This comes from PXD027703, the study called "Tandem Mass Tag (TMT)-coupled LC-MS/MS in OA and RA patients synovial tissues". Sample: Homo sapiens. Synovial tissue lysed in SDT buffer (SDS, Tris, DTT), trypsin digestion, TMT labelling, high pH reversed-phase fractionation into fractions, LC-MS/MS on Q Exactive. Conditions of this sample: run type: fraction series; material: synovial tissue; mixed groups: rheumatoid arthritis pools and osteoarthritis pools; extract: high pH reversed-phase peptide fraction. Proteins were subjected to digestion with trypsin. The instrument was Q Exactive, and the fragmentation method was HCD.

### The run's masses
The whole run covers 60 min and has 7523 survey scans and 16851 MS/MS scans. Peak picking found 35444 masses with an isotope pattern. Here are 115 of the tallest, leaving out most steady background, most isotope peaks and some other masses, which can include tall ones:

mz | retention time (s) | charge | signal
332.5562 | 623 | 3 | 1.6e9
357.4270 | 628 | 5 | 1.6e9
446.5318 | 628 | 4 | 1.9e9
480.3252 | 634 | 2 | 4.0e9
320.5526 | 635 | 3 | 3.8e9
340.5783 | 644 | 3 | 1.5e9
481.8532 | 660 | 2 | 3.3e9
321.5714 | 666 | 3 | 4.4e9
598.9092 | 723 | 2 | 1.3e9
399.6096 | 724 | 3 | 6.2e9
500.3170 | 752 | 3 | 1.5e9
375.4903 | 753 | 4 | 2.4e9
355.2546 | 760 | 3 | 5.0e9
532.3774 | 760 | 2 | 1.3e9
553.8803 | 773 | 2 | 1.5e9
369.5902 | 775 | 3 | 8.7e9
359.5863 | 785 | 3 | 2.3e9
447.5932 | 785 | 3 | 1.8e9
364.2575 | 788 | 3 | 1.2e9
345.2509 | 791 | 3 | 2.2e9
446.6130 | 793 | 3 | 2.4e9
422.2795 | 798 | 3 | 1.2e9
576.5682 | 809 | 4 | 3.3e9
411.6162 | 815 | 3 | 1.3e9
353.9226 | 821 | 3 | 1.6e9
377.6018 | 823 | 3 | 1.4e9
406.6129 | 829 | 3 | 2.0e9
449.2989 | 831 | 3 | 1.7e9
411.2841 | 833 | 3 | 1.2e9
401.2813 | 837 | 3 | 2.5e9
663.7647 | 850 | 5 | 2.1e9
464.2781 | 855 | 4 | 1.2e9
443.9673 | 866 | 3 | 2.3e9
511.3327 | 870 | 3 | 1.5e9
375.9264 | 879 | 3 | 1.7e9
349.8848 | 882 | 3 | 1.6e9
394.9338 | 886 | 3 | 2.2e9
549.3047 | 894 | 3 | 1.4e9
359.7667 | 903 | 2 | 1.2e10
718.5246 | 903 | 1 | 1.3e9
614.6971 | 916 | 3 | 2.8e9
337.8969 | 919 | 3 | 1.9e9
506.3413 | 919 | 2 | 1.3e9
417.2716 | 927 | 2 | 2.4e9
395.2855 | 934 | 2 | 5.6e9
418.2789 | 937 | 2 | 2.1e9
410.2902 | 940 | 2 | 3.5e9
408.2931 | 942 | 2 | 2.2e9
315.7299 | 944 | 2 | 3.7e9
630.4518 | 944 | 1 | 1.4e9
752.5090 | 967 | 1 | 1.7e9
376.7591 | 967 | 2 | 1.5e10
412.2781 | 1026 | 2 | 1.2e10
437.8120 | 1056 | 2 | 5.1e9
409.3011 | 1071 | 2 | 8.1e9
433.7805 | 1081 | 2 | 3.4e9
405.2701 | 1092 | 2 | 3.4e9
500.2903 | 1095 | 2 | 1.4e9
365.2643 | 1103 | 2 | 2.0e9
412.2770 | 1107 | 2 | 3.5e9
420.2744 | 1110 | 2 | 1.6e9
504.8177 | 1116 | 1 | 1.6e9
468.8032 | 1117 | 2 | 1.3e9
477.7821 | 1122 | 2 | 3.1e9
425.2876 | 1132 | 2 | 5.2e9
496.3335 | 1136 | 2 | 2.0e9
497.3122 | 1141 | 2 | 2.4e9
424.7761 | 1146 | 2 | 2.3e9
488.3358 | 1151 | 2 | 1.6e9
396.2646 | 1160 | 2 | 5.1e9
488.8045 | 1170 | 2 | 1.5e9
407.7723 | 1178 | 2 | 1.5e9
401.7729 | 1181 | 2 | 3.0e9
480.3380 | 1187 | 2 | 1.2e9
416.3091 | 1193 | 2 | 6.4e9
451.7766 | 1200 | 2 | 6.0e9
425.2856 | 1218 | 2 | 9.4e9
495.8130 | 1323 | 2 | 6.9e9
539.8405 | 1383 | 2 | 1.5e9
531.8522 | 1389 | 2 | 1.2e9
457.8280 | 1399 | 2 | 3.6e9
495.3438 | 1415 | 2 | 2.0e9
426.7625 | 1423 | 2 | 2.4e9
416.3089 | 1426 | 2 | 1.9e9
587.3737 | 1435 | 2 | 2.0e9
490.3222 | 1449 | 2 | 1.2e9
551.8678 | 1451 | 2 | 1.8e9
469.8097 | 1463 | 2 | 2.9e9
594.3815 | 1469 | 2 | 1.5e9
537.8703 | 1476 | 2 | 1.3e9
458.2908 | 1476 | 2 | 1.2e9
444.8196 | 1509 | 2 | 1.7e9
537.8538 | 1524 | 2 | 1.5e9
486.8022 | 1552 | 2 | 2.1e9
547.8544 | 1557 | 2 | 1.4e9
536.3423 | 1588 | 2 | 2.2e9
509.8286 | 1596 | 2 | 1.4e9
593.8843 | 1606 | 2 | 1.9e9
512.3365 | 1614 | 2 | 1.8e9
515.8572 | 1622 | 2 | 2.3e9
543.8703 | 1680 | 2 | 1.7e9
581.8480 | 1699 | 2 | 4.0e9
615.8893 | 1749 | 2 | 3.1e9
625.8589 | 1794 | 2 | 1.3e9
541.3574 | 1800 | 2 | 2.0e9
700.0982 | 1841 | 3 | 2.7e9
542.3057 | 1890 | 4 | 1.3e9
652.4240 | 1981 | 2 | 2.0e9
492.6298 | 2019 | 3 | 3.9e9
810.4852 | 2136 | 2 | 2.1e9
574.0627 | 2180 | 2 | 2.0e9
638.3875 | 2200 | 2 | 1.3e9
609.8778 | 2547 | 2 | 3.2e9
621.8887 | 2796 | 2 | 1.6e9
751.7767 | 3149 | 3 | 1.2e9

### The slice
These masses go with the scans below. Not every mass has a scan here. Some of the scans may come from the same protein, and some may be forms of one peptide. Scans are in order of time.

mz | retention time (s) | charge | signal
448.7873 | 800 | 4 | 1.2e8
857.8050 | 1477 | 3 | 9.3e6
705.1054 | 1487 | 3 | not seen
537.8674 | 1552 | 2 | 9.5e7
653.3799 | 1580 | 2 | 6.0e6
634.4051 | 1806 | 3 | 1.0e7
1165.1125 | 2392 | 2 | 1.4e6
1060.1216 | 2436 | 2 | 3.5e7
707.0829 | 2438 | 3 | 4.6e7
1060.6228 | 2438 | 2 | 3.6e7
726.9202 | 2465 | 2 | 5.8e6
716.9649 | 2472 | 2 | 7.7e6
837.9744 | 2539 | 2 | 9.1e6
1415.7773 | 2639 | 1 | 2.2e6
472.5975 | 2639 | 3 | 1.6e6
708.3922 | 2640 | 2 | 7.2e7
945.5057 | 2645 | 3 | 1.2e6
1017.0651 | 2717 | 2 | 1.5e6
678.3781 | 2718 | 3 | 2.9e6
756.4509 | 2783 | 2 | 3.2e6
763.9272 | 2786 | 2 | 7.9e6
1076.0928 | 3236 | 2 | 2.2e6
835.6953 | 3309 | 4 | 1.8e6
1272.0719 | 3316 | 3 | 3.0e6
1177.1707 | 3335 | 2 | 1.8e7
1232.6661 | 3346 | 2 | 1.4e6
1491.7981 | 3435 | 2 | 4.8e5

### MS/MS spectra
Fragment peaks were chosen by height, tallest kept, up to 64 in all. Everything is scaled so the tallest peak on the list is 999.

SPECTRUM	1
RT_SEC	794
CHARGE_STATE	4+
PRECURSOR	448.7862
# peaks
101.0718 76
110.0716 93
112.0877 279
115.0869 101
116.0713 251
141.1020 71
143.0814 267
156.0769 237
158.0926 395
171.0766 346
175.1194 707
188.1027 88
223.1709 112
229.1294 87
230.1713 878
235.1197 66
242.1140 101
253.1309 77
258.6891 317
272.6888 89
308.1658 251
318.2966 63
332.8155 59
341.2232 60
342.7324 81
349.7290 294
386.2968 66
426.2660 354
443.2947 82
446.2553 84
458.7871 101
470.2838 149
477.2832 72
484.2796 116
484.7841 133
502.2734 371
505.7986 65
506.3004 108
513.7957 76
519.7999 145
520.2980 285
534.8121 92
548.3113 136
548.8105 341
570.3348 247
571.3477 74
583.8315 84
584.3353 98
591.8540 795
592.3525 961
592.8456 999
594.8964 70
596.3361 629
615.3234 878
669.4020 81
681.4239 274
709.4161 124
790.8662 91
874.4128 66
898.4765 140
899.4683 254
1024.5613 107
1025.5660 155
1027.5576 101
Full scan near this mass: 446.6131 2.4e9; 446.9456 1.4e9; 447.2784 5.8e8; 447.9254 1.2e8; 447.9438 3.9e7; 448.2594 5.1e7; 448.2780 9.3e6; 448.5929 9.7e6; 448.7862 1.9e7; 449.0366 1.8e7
Call: unknown

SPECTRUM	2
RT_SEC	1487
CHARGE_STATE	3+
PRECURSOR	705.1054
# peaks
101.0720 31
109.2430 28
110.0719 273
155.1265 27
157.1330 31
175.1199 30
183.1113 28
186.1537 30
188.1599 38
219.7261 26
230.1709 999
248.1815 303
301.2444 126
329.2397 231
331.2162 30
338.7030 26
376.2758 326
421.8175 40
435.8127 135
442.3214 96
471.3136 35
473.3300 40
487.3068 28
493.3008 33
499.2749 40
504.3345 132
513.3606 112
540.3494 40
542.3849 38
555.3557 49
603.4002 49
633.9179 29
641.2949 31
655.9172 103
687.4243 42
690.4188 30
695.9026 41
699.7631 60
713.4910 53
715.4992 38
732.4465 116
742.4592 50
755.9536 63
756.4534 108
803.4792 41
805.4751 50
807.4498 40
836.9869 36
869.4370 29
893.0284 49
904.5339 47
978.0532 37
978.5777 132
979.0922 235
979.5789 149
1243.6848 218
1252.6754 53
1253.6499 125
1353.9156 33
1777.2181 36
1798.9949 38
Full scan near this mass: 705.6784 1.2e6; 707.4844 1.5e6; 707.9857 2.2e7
Call: (tmt)-VLAK(tmt)PQNTAEVQK(tmt) - secure
Protein: Poliovirus receptor (PVR, P15151)
Assigned peaks: imm Q 101.0720, whole tag 230.1709, a1 301.2444, b1 329.2397, y1 376.2758, b4^2 435.8127, b2 442.3214, y2-17 487.3068, y2 504.3345, b3 513.3606, int(LAK(tmt)) 542.3849, y3 603.4002, b8^2 655.9172, y4 732.4465, b10^2 755.9536, b10^2 M+1 756.4534, y5 803.4792, b11^2 805.4751, y12^2 893.0284, y6 904.5339, y9 1243.6848

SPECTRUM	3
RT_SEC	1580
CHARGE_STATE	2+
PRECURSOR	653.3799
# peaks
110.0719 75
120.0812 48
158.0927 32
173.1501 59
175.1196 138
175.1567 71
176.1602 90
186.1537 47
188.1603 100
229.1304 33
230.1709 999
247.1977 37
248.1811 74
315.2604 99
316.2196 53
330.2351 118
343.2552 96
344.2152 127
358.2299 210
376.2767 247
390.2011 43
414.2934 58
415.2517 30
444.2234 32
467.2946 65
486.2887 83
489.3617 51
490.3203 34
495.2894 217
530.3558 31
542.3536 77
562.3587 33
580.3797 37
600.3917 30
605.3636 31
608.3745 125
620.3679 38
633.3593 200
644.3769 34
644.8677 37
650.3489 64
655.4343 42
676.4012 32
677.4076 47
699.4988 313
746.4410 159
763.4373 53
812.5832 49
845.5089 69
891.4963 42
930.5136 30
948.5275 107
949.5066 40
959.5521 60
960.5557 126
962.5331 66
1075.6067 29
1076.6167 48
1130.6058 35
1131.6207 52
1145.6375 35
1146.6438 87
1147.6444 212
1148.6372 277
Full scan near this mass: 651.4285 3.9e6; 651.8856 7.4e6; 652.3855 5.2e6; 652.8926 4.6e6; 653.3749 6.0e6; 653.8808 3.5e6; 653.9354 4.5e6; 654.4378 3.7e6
Call: (tmt)-QGAFLVNTAR - secure
Protein: C-terminal-binding protein 1 (CTBP1, Q13363)
Assigned peaks: imm F 120.0812, y1-17 158.0927, y1 175.1196, y2-17 229.1304, whole tag 230.1709, a1 330.2351, b1 358.2299, b2 415.2517, y4-17 444.2234, b3 486.2887, a4 605.3636, b4 633.3593, prec-18^2 644.3769, prec-17^2 644.8677, b5 746.4410, b6 845.5089, y9-18 930.5136, y9 948.5275, b7 959.5521

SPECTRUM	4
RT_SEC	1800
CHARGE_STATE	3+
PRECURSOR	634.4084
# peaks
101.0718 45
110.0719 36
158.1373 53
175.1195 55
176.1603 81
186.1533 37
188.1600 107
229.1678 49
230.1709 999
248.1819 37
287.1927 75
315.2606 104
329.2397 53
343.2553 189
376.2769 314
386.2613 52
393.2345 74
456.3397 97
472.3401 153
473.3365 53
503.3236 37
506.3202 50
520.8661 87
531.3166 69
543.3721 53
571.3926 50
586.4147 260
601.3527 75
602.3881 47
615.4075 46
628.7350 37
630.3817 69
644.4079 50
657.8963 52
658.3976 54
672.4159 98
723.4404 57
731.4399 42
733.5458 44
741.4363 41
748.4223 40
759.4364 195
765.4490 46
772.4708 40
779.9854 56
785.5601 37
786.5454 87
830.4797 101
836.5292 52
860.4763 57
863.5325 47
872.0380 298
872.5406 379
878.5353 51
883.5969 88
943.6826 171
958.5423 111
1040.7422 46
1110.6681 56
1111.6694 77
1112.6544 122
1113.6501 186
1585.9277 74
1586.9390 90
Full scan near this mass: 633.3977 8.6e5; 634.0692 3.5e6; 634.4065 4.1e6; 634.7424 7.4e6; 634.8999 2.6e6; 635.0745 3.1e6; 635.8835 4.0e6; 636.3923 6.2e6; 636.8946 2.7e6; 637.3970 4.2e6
Call: (tmt)-LLSESAQPLK(tmt)K(tmt) - secure
Protein: Thioredoxin-related transmembrane protein 1 (TMX1, Q9H3N1)
Assigned peaks: imm Q 101.0718, whole tag 230.1709, a1 315.2606, b1 343.2553, y1 376.2769, b2 456.3397, y4^2 472.3401, b3 543.3721, y7^2 615.4075, prec-17^3 628.7350, b4 672.4159, y9^2 723.4404, b5-18 741.4363, y10^2 779.9854, b6 830.4797, b7 958.5423

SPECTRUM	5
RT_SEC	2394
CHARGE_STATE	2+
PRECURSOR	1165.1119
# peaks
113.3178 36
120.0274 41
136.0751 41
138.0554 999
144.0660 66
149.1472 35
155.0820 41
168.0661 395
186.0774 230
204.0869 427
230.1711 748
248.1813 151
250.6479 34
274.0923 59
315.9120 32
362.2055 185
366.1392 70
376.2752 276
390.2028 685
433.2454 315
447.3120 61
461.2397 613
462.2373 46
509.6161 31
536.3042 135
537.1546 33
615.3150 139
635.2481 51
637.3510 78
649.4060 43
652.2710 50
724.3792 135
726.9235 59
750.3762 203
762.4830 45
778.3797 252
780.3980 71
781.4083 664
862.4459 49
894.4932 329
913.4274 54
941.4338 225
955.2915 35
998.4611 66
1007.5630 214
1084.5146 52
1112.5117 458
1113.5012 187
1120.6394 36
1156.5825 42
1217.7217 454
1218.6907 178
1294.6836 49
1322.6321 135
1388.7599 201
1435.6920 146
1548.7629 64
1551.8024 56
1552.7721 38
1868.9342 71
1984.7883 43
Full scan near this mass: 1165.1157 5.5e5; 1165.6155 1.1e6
Call: (tmt)-C(cam)APGYYGNPLLIGSTC(cam)K(tmt) - secure
Protein: Laminin subunit alpha-4 (LAMA4, Q16363)
Assigned peaks: imm Y 136.0751, int(PG) 155.0820, whole tag 230.1711, a1 362.2055, y1 376.2752, b1 390.2028, a2 433.2454, b2 461.2397, y2 536.3042, b4 615.3150, y3 637.3510, int(PGYYGN) 652.2710, y4 724.3792, a5 750.3762, b5 778.3797, y5 781.4083, y6 894.4932, b6 941.4338, b7 998.4611, y7 1007.5630, a8 1084.5146, b8 1112.5117, y8 1120.6394, prec-17^2 1156.5825, y9 1217.7217, b10 1322.6321, y11 1388.7599

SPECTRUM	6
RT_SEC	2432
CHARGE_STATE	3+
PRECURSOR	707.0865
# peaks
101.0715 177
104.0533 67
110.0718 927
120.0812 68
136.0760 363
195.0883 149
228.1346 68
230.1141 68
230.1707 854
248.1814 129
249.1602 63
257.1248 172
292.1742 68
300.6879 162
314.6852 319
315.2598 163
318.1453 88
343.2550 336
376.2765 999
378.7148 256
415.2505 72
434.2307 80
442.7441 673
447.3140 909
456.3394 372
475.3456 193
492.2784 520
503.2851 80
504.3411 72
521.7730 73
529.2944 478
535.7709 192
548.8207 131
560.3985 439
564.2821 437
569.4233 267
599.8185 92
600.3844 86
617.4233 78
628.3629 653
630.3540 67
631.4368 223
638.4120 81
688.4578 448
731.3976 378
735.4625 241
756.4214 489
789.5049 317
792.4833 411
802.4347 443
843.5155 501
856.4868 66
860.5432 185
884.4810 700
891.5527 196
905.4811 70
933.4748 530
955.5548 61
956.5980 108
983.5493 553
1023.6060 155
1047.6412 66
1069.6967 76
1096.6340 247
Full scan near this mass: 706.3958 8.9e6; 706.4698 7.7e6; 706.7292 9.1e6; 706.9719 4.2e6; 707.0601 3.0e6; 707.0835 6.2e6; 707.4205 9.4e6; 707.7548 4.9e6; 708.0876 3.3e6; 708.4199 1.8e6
Call: (tmt)-GQNVQQVIYATGALAK(tmt) - secure
Protein: Myosin-7 (MYH7, P12883)
Assigned peaks: imm Q 101.0715, imm Y 136.0760, int(VQ) 228.1346, int(ATG) 230.1141, whole tag 230.1707, int(QQ) 257.1248, y1 376.2765, b2 415.2505, y2 447.3140, b3 529.2944, y3 560.3985, b4 628.3629, y4 631.4368, y5 688.4578, b5 756.4214, y6 789.5049, y7-17 843.5155, a6 856.4868, y7 860.5432, b6 884.4810, a7 955.5548, b7 983.5493, y8 1023.6060, b8 1096.6340

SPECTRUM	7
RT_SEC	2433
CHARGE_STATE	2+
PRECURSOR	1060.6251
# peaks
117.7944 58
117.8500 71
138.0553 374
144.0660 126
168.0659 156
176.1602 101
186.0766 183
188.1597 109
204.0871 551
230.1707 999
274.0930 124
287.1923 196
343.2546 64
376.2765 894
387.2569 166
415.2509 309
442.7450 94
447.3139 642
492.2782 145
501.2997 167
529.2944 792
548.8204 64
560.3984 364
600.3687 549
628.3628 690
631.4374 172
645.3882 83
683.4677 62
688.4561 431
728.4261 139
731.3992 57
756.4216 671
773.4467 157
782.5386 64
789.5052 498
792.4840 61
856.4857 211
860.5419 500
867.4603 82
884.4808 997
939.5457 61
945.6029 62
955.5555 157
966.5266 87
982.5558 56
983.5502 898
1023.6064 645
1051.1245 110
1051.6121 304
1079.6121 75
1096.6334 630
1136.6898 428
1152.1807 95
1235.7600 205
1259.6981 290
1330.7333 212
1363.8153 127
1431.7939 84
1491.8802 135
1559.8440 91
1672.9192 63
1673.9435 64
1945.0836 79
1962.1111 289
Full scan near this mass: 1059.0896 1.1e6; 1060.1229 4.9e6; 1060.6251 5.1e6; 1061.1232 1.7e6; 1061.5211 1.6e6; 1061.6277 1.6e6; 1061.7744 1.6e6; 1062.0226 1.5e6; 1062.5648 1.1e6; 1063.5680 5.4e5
Call: (tmt)-GQNVQQVIYATGALAK(tmt) as its M+1 isotope - secure
Protein: Myosin-7 (MYH7, P12883)
Assigned peaks: whole tag 230.1707, b1 287.1923, y1 376.2765, a2 387.2569, b2 415.2509, y2 447.3139, a3 501.2997, b3 529.2944, y3 560.3984, a4 600.3687, b4 628.3628, y4 631.4374, y5 688.4561, a5 728.4261, b5 756.4216, y6 789.5052, a6 856.4857, y7 860.5419, b6-17 867.4603, b6 884.4808, a7 955.5555, b7-17 966.5266, b7 983.5502, y8 1023.6064, prec-17^2 1051.6121, b8-17 1079.6121, b8 1096.6334, y9 1136.6898, y10 1235.7600, b9 1259.6981, b10 1330.7333, y11 1363.8153, b11 1431.7939, y12 1491.8802, b13 1559.8440, b14 1672.9192

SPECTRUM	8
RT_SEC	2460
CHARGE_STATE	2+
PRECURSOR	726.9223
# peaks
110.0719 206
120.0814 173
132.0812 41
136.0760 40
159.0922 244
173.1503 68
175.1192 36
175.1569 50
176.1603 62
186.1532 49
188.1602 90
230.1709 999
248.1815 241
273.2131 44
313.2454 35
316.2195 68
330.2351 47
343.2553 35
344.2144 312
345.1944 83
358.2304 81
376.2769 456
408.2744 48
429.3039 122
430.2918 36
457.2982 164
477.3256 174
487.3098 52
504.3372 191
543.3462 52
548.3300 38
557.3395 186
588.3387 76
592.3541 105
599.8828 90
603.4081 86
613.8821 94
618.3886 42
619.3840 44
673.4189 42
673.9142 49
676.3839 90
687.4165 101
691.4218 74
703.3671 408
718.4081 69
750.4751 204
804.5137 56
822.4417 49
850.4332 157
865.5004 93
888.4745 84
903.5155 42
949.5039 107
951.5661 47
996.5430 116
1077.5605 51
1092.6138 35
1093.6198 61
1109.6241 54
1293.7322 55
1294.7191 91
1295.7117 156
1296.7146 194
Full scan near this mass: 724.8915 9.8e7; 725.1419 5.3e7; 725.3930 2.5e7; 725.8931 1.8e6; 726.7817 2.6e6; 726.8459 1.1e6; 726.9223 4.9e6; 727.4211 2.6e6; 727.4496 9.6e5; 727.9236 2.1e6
Call: (tmt)-NIMDFVQK(tmt) - secure
Protein: Tetraspanin-15 (TSPAN15, O95858)
Assigned peaks: imm F 120.0814, whole tag 230.1709, a1 316.2195, b1 344.2144, y1 376.2769, a2 429.3039, b2 457.2982, y2-17 487.3098, y2 504.3372, b3 588.3387, y3 603.4081, b4 703.3671, prec-17^2 718.4081, y4 750.4751, a5 822.4417, b5 850.4332, y5 865.5004, b6 949.5039, y6 996.5430, b7 1077.5605, y7 1109.6241

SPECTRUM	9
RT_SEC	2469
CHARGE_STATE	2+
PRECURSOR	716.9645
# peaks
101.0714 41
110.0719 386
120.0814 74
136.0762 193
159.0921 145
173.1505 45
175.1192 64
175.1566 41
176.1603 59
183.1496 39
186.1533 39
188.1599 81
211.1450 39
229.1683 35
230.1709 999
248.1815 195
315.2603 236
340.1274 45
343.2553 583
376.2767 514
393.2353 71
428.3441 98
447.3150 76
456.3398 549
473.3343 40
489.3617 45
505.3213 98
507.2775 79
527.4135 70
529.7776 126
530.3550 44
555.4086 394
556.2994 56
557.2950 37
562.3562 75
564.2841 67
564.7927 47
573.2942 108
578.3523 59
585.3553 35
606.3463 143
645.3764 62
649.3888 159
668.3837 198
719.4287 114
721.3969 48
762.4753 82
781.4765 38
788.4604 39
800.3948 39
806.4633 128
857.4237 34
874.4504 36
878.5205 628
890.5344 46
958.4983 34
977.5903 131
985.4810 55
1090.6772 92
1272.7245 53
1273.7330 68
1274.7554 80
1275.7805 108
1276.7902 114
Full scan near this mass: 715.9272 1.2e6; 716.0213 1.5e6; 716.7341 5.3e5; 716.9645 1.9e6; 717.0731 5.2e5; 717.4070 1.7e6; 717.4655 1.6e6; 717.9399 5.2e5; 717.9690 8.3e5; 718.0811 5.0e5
Call: (tmt)-LIVPIYEK(tmt) - secure
Protein: Dedicator of cytokinesis protein 11 (DOCK11, Q5JSL3)
Assigned peaks: imm Y 136.0762, int(PI-28) 183.1496, int(PI) 211.1450, whole tag 230.1709, a1 315.2603, b1 343.2553, y1 376.2767, a2 428.3441, b2 456.3398, y2 505.3213, a3 527.4135, b3 555.4086, y3 668.3837, y5 878.5205, y6 977.5903, y7 1090.6772
Looks chimeric with: (tmt)-YNVISHDSIQISWK(tmt), 3+, precursor 716.74. Ions: b2 507.2775, y2 562.3562, b3 606.3463, y3 649.3888, b4 719.4287, y4 762.4753, b5 806.4633, y5 890.5344

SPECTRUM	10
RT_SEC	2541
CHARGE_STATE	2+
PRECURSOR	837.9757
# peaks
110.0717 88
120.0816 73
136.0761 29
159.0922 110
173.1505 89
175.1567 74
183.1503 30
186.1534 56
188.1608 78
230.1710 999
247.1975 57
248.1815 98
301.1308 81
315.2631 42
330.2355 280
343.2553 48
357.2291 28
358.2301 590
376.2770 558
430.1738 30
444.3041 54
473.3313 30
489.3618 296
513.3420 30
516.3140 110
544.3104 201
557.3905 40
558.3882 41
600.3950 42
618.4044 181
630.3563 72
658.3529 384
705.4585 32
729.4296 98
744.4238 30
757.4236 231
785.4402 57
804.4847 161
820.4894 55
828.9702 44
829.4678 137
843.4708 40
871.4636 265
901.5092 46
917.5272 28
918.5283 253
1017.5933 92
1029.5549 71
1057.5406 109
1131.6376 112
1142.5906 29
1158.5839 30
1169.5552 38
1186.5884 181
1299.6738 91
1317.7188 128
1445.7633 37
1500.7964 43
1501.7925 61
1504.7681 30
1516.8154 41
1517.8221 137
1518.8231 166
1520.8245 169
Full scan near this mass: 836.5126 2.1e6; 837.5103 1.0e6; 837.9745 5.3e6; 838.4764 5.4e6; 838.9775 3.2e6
Call: (tmt)-QWNVNWEIK(tmt) - secure
Protein: Fermitin family homolog 2 (FERMT2, Q96AC1)
Assigned peaks: imm W 159.0922, whole tag 230.1710, int(WN) 301.1308, a1 330.2355, b1 358.2301, y1 376.2770, int(NWE) 430.1738, y2 489.3618, a2 516.3140, b2 544.3104, y3-18 600.3950, y3 618.4044, a3 630.3563, b3 658.3529, a4 729.4296, b4 757.4236, y4 804.4847, prec-18^2 828.9702, prec-17^2 829.4678, a5 843.4708, b5 871.4636, y5-17 901.5092, y5 918.5283, y6 1017.5933, a6 1029.5549, b6 1057.5406, y7 1131.6376, b7-17 1169.5552, b7 1186.5884, b8 1299.6738, y8 1317.7188

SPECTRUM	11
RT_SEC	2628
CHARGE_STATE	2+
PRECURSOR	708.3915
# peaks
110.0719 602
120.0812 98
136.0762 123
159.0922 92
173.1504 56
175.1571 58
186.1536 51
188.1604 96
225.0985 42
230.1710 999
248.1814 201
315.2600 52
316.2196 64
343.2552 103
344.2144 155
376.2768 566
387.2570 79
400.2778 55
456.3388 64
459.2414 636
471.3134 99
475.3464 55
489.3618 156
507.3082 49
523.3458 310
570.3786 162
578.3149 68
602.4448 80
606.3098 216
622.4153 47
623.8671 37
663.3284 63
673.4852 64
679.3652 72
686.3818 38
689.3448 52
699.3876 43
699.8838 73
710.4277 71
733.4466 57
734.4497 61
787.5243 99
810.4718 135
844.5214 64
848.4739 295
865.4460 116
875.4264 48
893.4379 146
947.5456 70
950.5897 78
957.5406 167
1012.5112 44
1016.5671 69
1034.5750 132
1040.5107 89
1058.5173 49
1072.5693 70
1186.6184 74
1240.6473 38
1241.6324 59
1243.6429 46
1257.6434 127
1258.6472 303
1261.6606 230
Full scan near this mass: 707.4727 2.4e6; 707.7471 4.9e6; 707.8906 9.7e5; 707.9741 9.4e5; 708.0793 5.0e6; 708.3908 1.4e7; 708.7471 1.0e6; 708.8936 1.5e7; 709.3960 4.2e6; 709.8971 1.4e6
Call: (tmt)-NDFTWFK(tmt) - secure
Protein: Complement factor H (CFH, P08603)
Assigned peaks: imm F 120.0812, imm W 159.0922, whole tag 230.1710, a1 316.2196, b1 344.2144, y1 376.2768, b2 459.2414, y2 523.3458, a3 578.3149, b3 606.3098, b4-18 689.3448, prec-18^2 699.3876, prec-17^2 699.8838, y4 810.4718, a5 865.4460, b5-18 875.4264, b5 893.4379, y5 957.5406, a6 1012.5112, b6 1040.5107, y6 1072.5693

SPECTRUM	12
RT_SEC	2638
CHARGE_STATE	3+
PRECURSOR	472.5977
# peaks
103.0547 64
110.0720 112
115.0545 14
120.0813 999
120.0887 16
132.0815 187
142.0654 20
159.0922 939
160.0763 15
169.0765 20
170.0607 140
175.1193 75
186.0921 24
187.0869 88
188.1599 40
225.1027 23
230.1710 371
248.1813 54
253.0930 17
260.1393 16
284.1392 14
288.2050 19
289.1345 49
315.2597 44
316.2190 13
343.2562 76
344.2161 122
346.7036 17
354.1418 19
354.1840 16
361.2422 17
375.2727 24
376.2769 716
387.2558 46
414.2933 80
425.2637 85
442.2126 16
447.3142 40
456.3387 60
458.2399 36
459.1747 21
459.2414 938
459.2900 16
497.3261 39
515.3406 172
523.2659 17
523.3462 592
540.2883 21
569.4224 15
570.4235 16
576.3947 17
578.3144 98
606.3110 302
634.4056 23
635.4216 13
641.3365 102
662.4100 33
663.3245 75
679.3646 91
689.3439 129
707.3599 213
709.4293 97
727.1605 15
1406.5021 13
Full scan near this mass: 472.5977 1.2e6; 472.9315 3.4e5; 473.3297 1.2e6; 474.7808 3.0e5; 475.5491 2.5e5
The same neutral mass as scan 11, in a different charge state and at about the same time. Shared peaks include scan 11's b1, b2, b3, y1 and y2.
Call: (tmt)-NDFTWFK(tmt) - secure
Protein: Complement factor H (CFH, P08603)
Assigned peaks: imm F 120.0813, imm W 159.0922, whole tag 230.1710, a1 316.2190, b1 344.2161, y3-17^2 346.7036, y1 376.2769, b2-17 442.2126, b2 459.2414, y2 523.3462, a3 578.3144, b3 606.3110, a4 679.3646, b4-18 689.3439, b4 707.3599, y3 709.4293

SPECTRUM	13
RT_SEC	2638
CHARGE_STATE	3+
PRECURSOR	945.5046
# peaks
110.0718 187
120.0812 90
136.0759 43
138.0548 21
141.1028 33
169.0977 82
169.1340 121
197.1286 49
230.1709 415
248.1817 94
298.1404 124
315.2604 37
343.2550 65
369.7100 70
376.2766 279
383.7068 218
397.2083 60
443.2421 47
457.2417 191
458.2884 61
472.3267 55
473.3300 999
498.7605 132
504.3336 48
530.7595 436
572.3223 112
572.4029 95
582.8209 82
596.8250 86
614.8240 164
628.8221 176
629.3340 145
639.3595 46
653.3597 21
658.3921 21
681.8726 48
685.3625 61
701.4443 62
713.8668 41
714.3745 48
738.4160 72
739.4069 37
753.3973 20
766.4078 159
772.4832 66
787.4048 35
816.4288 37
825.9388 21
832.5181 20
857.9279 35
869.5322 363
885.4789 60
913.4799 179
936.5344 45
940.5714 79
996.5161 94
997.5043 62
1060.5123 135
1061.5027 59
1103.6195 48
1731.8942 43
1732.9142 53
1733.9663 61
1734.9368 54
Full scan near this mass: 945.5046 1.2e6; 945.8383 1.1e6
Call: (tmt)-LNDGHFM(ox)PVLGFGTYAPAEVPK(tmt) - secure
Protein: Aldo-keto reductase family 1 member C1 (AKR1C1, Q04828) (or a close relative)
Assigned peaks: imm H 110.0718, imm F 120.0812, imm Y 136.0759, int(AP-28) 141.1028, int(AP) 169.0977, int(PV-28) 169.1340, int(PV) 197.1286, whole tag 230.1709, int(PAE) 298.1404, a1 315.2604, b1 343.2550, y1 376.2766, b5^2 383.7068, int(PAEV) 397.2083, b6^2 457.2417, y2 473.3300, b7^2 530.7595, b3 572.3223, y3 572.4029, b9^2 628.8221, b10^2 685.3625, y4 701.4443, b11^2 713.8668, b11^2 M+1 714.3745, a5 738.4160, b5 766.4078, y5 772.4832, b12^2 787.4048, b14-17^2 857.9279, y6 869.5322, a6 885.4789, b6 913.4799, y7 940.5714, b7-64 996.5161, b7 1060.5123, y8 1103.6195, b14 1731.8942

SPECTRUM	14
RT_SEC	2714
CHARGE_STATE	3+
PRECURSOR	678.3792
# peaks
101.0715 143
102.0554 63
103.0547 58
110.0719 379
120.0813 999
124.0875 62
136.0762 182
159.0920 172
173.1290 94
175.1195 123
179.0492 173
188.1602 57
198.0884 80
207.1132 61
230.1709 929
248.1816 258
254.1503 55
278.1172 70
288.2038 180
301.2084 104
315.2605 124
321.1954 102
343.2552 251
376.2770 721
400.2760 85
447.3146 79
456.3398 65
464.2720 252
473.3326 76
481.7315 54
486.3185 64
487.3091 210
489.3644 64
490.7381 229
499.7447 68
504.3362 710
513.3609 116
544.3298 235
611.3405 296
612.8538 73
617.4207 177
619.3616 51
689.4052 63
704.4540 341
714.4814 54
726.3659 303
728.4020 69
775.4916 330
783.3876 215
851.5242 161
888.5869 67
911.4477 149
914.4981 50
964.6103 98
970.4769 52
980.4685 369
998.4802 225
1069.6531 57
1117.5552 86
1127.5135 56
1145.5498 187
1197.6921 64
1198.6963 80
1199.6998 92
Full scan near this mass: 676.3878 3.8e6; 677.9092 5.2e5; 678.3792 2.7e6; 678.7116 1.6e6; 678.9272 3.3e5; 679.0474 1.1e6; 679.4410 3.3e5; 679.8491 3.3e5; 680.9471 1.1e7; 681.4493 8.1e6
Call: (tmt)-AYFN(deam)GQSFIASIQK(tmt) - secure
Protein: Laminin subunit alpha-4 (LAMA4, Q16363)
Assigned peaks: imm Q 101.0715, imm F 120.0813, imm Y 136.0762, whole tag 230.1709, b1 301.2084, y1 376.2770, b2 464.2720, y2-17 487.3091, y2 504.3362, b3 611.3405, y3 617.4207, y4 704.4540, b4 726.3659, y5 775.4916, b5 783.3876, b6 911.4477, b7-18 980.4685, b7 998.4802, a8 1117.5552, b8 1145.5498

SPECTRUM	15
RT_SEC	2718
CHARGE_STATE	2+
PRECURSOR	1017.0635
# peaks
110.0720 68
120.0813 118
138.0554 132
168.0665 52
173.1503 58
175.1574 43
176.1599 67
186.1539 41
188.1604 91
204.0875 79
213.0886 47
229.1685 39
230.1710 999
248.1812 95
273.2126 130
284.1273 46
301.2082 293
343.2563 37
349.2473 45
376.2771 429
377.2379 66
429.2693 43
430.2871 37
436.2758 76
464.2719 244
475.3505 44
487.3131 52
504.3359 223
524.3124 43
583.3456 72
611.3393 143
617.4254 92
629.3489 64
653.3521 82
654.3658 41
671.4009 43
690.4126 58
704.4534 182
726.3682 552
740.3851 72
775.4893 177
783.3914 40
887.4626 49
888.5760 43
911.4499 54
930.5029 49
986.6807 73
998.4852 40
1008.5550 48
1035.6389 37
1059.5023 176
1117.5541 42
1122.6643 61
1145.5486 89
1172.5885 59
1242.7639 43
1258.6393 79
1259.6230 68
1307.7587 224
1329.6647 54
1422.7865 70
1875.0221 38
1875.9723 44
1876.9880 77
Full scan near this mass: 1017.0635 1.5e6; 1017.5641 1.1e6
Same neutral mass as scan 14, in a different charge state and at about the same time. Recurring here: that scan's b6, b7, b8, y1, y2, y3, y4 and y5.
Call: (tmt)-AYFN(deam)GQSFIASIQK(tmt) - secure
Protein: Laminin subunit alpha-4 (LAMA4, Q16363)
Assigned peaks: imm F 120.0813, whole tag 230.1710, a1 273.2126, b1 301.2082, y1 376.2771, a2 436.2758, b2 464.2719, y2-17 487.3131, y2 504.3359, a3 583.3456, b3 611.3393, y3 617.4254, y4 704.4534, b4 726.3682, y5 775.4893, b5 783.3914, y6 888.5760, b6 911.4499, b7 998.4852, prec-17^2 1008.5550, y7 1035.6389, a8 1117.5541, y8 1122.6643, b8 1145.5486, b9 1258.6393, y10 1307.7587, b10 1329.6647, y11 1422.7865

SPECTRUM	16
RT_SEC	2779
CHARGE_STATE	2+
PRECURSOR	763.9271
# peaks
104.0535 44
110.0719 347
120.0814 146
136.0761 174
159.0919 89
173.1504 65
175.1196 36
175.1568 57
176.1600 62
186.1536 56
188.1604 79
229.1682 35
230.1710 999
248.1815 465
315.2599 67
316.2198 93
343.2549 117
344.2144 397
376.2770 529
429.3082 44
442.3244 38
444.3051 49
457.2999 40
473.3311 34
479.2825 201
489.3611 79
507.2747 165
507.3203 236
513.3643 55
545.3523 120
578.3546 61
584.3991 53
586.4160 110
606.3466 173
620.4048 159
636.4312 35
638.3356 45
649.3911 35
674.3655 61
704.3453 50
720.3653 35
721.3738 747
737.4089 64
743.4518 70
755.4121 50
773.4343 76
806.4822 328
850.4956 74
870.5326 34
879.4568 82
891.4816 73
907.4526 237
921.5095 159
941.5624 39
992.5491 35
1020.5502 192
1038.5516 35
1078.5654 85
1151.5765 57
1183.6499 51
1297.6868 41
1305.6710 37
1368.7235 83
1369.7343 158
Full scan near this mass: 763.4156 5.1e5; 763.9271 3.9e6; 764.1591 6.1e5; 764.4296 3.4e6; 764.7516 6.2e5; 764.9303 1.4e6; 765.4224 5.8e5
Call: (tmt)-NYVDWIMK(tmt) - secure
Protein: Complement C1s subcomponent (C1S, P09871)
Assigned peaks: imm M 104.0535, imm Y 136.0761, imm W 159.0919, whole tag 230.1710, a1 316.2198, b1 344.2144, y1 376.2770, a2 479.2825, b2 507.2747, y2 507.3203, a3 578.3546, b3 606.3466, y3 620.4048, b4-17 704.3453, b4 721.3738, prec-17^2 755.4121, y4 806.4822, a5 879.4568, b5 907.4526, y5 921.5095, b7 1151.5765, y7 1183.6499

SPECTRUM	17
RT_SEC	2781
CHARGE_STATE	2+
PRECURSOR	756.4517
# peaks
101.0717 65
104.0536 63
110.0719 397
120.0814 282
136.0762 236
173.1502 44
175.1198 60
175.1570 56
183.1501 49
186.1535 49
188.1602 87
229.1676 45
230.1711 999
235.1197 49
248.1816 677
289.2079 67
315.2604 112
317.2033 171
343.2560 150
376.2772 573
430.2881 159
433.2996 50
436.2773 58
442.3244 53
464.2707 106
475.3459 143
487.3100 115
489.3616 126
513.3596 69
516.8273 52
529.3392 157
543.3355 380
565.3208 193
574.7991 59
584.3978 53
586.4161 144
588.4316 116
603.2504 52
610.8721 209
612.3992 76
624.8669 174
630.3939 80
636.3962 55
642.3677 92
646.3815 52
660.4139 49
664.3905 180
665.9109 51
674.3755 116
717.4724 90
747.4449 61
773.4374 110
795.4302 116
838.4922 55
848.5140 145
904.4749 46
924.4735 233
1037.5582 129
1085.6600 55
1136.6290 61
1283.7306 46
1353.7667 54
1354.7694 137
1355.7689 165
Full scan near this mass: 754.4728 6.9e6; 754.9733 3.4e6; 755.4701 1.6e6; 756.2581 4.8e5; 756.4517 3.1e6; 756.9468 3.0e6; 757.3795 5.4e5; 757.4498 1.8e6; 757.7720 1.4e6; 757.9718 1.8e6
Call: (tmt)-SFTVMELVK(tmt) - secure
Protein: Endoribonuclease LACTB2 (LACTB2, Q53H82)
Assigned peaks: imm M 104.0536, imm F 120.0814, whole tag 230.1711, a1 289.2079, b1 317.2033, y1 376.2772, a2 436.2773, b2 464.2707, y2 475.3459, b3 565.3208, y3 588.4316, a4 636.3962, b4-18 646.3815, b4 664.3905, y4 717.4724, prec-18^2 747.4449, b5 795.4302, y5 848.5140, b6 924.4735, b7 1037.5582, b8 1136.6290

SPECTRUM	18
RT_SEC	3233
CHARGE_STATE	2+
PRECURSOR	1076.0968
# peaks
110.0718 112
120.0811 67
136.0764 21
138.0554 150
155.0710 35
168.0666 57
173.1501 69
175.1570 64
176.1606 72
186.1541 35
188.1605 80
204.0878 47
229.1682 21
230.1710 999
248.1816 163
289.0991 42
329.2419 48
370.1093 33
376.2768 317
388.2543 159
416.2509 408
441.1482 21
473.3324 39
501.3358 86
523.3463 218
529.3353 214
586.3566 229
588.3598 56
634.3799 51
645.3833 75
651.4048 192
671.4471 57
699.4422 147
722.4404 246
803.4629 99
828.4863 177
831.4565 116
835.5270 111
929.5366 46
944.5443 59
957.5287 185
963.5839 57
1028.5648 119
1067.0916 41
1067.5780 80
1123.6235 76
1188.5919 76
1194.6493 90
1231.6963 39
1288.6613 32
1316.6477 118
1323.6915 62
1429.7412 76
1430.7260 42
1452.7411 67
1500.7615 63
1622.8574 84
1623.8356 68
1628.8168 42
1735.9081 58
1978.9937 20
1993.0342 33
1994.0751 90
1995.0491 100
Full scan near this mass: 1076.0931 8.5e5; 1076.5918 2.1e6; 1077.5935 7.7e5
Call: (tmt)-WLGLEEAC(cam)QLAQFK(tmt) - probable
Protein: Bis(5'-nucleosyl)-tetraphosphatase [asymmetrical] (NUDT2, P50583)
Assigned peaks: imm F 120.0811, whole tag 230.1710, int(C(cam)Q) 289.0991, y1 376.2768, a1 388.2543, b1 416.2509, a2 501.3358, y2 523.3463, b2 529.3353, b3 586.3566, y3-17 634.3799, y3 651.4048, a4 671.4471, b4 699.4422, y4 722.4404, b5 828.4863, y5 835.5270, a6 929.5366, b6 957.5287, y6 963.5839, b7 1028.5648, prec-18^2 1067.0916, prec-17^2 1067.5780, y7 1123.6235, b8 1188.5919, y8 1194.6493, a9 1288.6613, b9 1316.6477, y9 1323.6915, b10 1429.7412, y10 1452.7411, b11 1500.7615, y12 1622.8574

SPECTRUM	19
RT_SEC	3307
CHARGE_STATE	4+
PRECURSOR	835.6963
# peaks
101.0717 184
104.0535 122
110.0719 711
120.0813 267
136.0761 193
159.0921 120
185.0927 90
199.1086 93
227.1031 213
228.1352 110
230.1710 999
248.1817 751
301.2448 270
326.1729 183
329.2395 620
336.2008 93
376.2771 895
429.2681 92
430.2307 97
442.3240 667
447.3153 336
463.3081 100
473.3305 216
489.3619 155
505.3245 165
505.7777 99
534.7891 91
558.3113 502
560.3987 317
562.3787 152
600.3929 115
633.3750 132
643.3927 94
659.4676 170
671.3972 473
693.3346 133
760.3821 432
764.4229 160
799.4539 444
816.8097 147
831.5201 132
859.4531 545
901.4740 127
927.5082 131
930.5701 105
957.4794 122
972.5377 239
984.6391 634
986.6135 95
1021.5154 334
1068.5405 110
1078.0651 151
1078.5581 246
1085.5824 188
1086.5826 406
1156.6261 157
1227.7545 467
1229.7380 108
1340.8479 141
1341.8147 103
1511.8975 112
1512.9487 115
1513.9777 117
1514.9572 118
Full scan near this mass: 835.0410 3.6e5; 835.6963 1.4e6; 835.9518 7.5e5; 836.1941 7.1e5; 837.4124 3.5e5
Call: (tmt)-VLTNMTHEDDVPIN(deam)C(cam)TMVLLHIVSK(tmt) as its M+1 isotope - outside chance; or (tmt)-VLTNMTHEDDVPINC(cam)TMVLLHIVSK(tmt) as its M+2 isotope - outside chance
Protein: Dedicator of cytokinesis protein 11 (DOCK11, Q5JSL3), if the peptide is right
Assigned peaks, assuming the first: imm M 104.0535, imm H 110.0719, whole tag 230.1710, a1 301.2448, int(PIN(deam)) 326.1729, b1 329.2395, y1 376.2771, b2 442.3240, y2 463.3081, y3 562.3787, b10^2 693.3346

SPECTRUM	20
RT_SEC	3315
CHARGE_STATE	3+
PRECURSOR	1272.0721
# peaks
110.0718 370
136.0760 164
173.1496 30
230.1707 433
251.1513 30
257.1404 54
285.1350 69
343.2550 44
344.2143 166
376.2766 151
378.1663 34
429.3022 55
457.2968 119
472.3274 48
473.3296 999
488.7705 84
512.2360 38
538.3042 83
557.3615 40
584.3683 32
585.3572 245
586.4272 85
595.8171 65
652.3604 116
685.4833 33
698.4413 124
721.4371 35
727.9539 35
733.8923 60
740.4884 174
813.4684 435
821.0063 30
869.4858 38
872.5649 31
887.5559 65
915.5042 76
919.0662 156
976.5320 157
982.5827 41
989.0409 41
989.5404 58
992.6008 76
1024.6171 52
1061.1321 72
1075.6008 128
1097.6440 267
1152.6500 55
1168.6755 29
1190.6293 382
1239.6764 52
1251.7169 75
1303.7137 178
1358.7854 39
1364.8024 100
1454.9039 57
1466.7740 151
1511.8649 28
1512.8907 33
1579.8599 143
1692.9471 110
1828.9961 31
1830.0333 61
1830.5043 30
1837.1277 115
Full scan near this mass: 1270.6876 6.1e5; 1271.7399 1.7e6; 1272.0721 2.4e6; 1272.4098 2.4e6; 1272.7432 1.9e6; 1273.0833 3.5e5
Call: (tmt)-NLQLDYVDLYLIHFPVSVK(tmt)PGEEVIPK(tmt) as its M+1 isotope - secure
Protein: Aldo-keto reductase family 1 member C1 (AKR1C1, Q04828) (or a close relative)
Assigned peaks: imm H 110.0718, imm Y 136.0760, whole tag 230.1707, int(IH) 251.1513, int(HF-28) 257.1404, int(HF) 285.1350, b1 344.2143, y1 376.2766, int(DYV) 378.1663, a2 429.3022, b2 457.2968, y2 473.3296, int(PGEEV) 512.2360, a3 557.3615, b3 585.3572, y4 685.4833, b4 698.4413, y9^2 727.9539, int(PVSVK(tmt)) 740.4884, b5 813.4684, y11^2 821.0063, b13^2 915.5042, y13^2 919.0662, b6 976.5320, y7-18 982.5827, b14^2 989.0409, b14^2 M+1 989.5404, y14^2 992.6008, y15^2 1061.1321, b7 1075.6008, y8 1097.6440, b8 1190.6293, b9 1303.7137, b19^2 1358.7854, y9 1454.9039, b10 1466.7740, b11 1579.8599, b12 1692.9471, y13 1837.1277

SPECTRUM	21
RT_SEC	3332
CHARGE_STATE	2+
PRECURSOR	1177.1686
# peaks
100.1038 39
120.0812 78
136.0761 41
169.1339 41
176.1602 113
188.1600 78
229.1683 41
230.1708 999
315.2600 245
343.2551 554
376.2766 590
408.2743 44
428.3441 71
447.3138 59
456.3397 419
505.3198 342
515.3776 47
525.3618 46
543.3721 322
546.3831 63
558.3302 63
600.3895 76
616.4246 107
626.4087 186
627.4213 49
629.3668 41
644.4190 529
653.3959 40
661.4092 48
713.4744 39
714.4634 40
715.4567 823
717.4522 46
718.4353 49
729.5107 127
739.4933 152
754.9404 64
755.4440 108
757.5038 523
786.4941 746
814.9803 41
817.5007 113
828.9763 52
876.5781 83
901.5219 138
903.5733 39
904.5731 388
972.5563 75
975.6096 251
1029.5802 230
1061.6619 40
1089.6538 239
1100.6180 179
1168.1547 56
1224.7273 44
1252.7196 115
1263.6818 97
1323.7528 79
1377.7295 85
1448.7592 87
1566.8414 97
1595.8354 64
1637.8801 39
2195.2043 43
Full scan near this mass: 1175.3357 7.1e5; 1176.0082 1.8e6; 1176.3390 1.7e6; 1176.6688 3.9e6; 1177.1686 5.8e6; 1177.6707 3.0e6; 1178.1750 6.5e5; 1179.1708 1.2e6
Call: (tmt)-LLSTLFANYAGADAPIEK(tmt) as its M+1 isotope - secure
Protein: Myosin-7 (MYH7, P12883)
Assigned peaks: imm F 120.0812, imm Y 136.0761, whole tag 230.1708, a1 315.2600, b1 343.2551, y1 376.2766, a2 428.3441, b2 456.3397, y2 505.3198, a3 515.3776, b3-18 525.3618, b3 543.3721, y3-18 600.3895, a4 616.4246, b4-18 626.4087, b4 644.4190, y4 715.4567, a5 729.5107, b5-18 739.4933, b5 757.5038, y5 786.4941, a6 876.5781, y6 901.5219, b6 904.5731, y7 972.5563, b7 975.6096, y8 1029.5802, a8 1061.6619, b8 1089.6538, y9 1100.6180, prec-17^2 1168.1547, a9 1224.7273, b9 1252.7196, y10 1263.6818, b10 1323.7528, y11 1377.7295, y12 1448.7592, b13 1566.8414, y13 1595.8354, b14 1637.8801

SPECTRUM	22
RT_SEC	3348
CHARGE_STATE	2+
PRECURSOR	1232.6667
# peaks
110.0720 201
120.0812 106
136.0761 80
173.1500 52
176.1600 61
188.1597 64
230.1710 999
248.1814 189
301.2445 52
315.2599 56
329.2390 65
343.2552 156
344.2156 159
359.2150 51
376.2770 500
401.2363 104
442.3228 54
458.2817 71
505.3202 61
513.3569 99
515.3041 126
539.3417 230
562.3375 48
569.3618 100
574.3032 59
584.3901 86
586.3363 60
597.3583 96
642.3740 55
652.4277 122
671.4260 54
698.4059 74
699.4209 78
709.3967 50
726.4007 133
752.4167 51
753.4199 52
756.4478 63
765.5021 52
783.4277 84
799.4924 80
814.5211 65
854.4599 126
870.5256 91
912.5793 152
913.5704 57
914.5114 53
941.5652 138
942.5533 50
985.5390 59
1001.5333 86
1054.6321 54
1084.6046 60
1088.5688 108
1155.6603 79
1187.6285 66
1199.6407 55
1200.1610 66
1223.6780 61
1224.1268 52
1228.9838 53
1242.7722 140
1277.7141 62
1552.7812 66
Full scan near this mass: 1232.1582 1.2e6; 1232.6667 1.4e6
Call: (tmt)-NGPVEGAFSVYSDFLLYK(tmt) - secure
Protein: Cathepsin B (CTSB, P07858)
Assigned peaks: imm F 120.0812, imm Y 136.0761, whole tag 230.1710, b1 344.2156, y1 376.2770, b2 401.2363, y2 539.3417, a4 569.3618, b4 597.3583, y3 652.4277, a5 698.4059, b5 726.4007, y4 765.5021, b6 783.4277, b7 854.4599, y5 912.5793, b8 1001.5333, b9 1088.5688, b10 1187.6285, y8 1277.7141

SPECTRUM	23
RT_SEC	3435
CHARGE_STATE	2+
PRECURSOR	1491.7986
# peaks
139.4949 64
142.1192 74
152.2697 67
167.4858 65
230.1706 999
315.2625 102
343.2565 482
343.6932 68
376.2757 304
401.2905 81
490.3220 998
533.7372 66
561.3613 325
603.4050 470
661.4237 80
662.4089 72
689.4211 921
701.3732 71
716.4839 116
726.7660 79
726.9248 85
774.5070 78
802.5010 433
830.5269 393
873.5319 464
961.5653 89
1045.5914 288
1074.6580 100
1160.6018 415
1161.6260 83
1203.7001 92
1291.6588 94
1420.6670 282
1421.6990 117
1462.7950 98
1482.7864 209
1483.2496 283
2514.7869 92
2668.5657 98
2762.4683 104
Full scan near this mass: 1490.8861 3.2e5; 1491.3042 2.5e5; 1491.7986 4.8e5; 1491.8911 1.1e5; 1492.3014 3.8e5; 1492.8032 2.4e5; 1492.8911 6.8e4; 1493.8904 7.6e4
Call: (tmt)-LFAQLAGDDMEVSATELMNILNK(tmt) as its M+1 isotope - secure
Protein: Calpain small subunit 1 (CAPNS1, P04632)
Assigned peaks: whole tag 230.1706, a1 315.2625, b1 343.2565, y1 376.2757, b2 490.3220, b3 561.3613, y3 603.4050, a4 661.4237, b4 689.4211, y4 716.4839, a5 774.5070, b5 802.5010, y5 830.5269, b6 873.5319, y6 961.5653, b8 1045.5914, y7 1074.6580, b9 1160.6018, y8 1203.7001, b10 1291.6588, y11 1462.7950, prec-17^2 1482.7864

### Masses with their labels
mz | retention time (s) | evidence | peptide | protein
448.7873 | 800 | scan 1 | unknown | -
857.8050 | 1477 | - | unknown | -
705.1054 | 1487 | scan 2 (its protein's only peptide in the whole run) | (tmt)-VLAK(tmt)PQNTAEVQK(tmt) | PVR (rests on one peptide)
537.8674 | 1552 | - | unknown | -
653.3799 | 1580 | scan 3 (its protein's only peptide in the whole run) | (tmt)-QGAFLVNTAR | CTBP1 (rests on one peptide)
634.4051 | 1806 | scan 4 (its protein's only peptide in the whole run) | (tmt)-LLSESAQPLK(tmt)K(tmt) | TMX1 (rests on one peptide)
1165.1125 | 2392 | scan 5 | (tmt)-C(cam)APGYYGNPLLIGSTC(cam)K(tmt) | LAMA4
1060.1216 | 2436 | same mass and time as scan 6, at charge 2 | (tmt)-GQNVQQVIYATGALAK(tmt) | MYH7
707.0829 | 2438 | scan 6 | (tmt)-GQNVQQVIYATGALAK(tmt) | MYH7
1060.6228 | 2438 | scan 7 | (tmt)-GQNVQQVIYATGALAK(tmt) as its M+1 isotope | MYH7
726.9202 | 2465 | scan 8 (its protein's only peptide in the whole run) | (tmt)-NIMDFVQK(tmt) | TSPAN15 (rests on one peptide)
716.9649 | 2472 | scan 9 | (tmt)-LIVPIYEK(tmt) | DOCK11
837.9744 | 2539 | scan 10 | (tmt)-QWNVNWEIK(tmt) | FERMT2
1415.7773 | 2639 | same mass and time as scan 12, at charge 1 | (tmt)-NDFTWFK(tmt) | CFH
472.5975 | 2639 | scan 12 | (tmt)-NDFTWFK(tmt) | CFH
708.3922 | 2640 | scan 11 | (tmt)-NDFTWFK(tmt) | CFH
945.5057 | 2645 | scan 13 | (tmt)-LNDGHFM(ox)PVLGFGTYAPAEVPK(tmt) | AKR1C1 (or a close relative)
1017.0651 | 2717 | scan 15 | (tmt)-AYFN(deam)GQSFIASIQK(tmt) | LAMA4
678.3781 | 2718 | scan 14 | (tmt)-AYFN(deam)GQSFIASIQK(tmt) | LAMA4
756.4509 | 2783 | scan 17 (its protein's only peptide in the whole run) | (tmt)-SFTVMELVK(tmt) | LACTB2 (rests on one peptide)
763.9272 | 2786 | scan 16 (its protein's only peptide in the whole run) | (tmt)-NYVDWIMK(tmt) | C1S (rests on one peptide)
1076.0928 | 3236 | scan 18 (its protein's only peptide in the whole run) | (tmt)-WLGLEEAC(cam)QLAQFK(tmt) | NUDT2 (rests on one peptide)
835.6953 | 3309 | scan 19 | (tmt)-VLTNMTHEDDVPIN(deam)C(cam)TMVLLHIVSK(tmt) as its M+1 isotope (only a guess) | DOCK11, if the peptide is right
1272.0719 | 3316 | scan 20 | (tmt)-NLQLDYVDLYLIHFPVSVK(tmt)PGEEVIPK(tmt) as its M+1 isotope | AKR1C1 (or a close relative)
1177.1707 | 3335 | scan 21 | (tmt)-LLSTLFANYAGADAPIEK(tmt) as its M+1 isotope | MYH7
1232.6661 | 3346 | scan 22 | (tmt)-NGPVEGAFSVYSDFLLYK(tmt) | CTSB
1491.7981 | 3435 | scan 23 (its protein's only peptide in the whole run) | (tmt)-LFAQLAGDDMEVSATELMNILNK(tmt) as its M+1 isotope | CAPNS1 (rests on one peptide)

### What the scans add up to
- Scans 5, 14 and 15: 2 peptides of Laminin subunit alpha-4 (LAMA4, Q16363). These scans cover residues 169-185 and 1237-1250 of its 1823 residues.
- Scans 6, 7 and 21: 2 peptides of Myosin-7 (MYH7, P12883). These scans cover residues 414-429 and 616-633 of its 1935 residues.
- Scans 13 and 20: 2 peptides of Aldo-keto reductase family 1 member C1 (AKR1C1, Q04828). These scans cover residues 10-31 and 105-131 of its 323 residues. Each could also come from a close relative.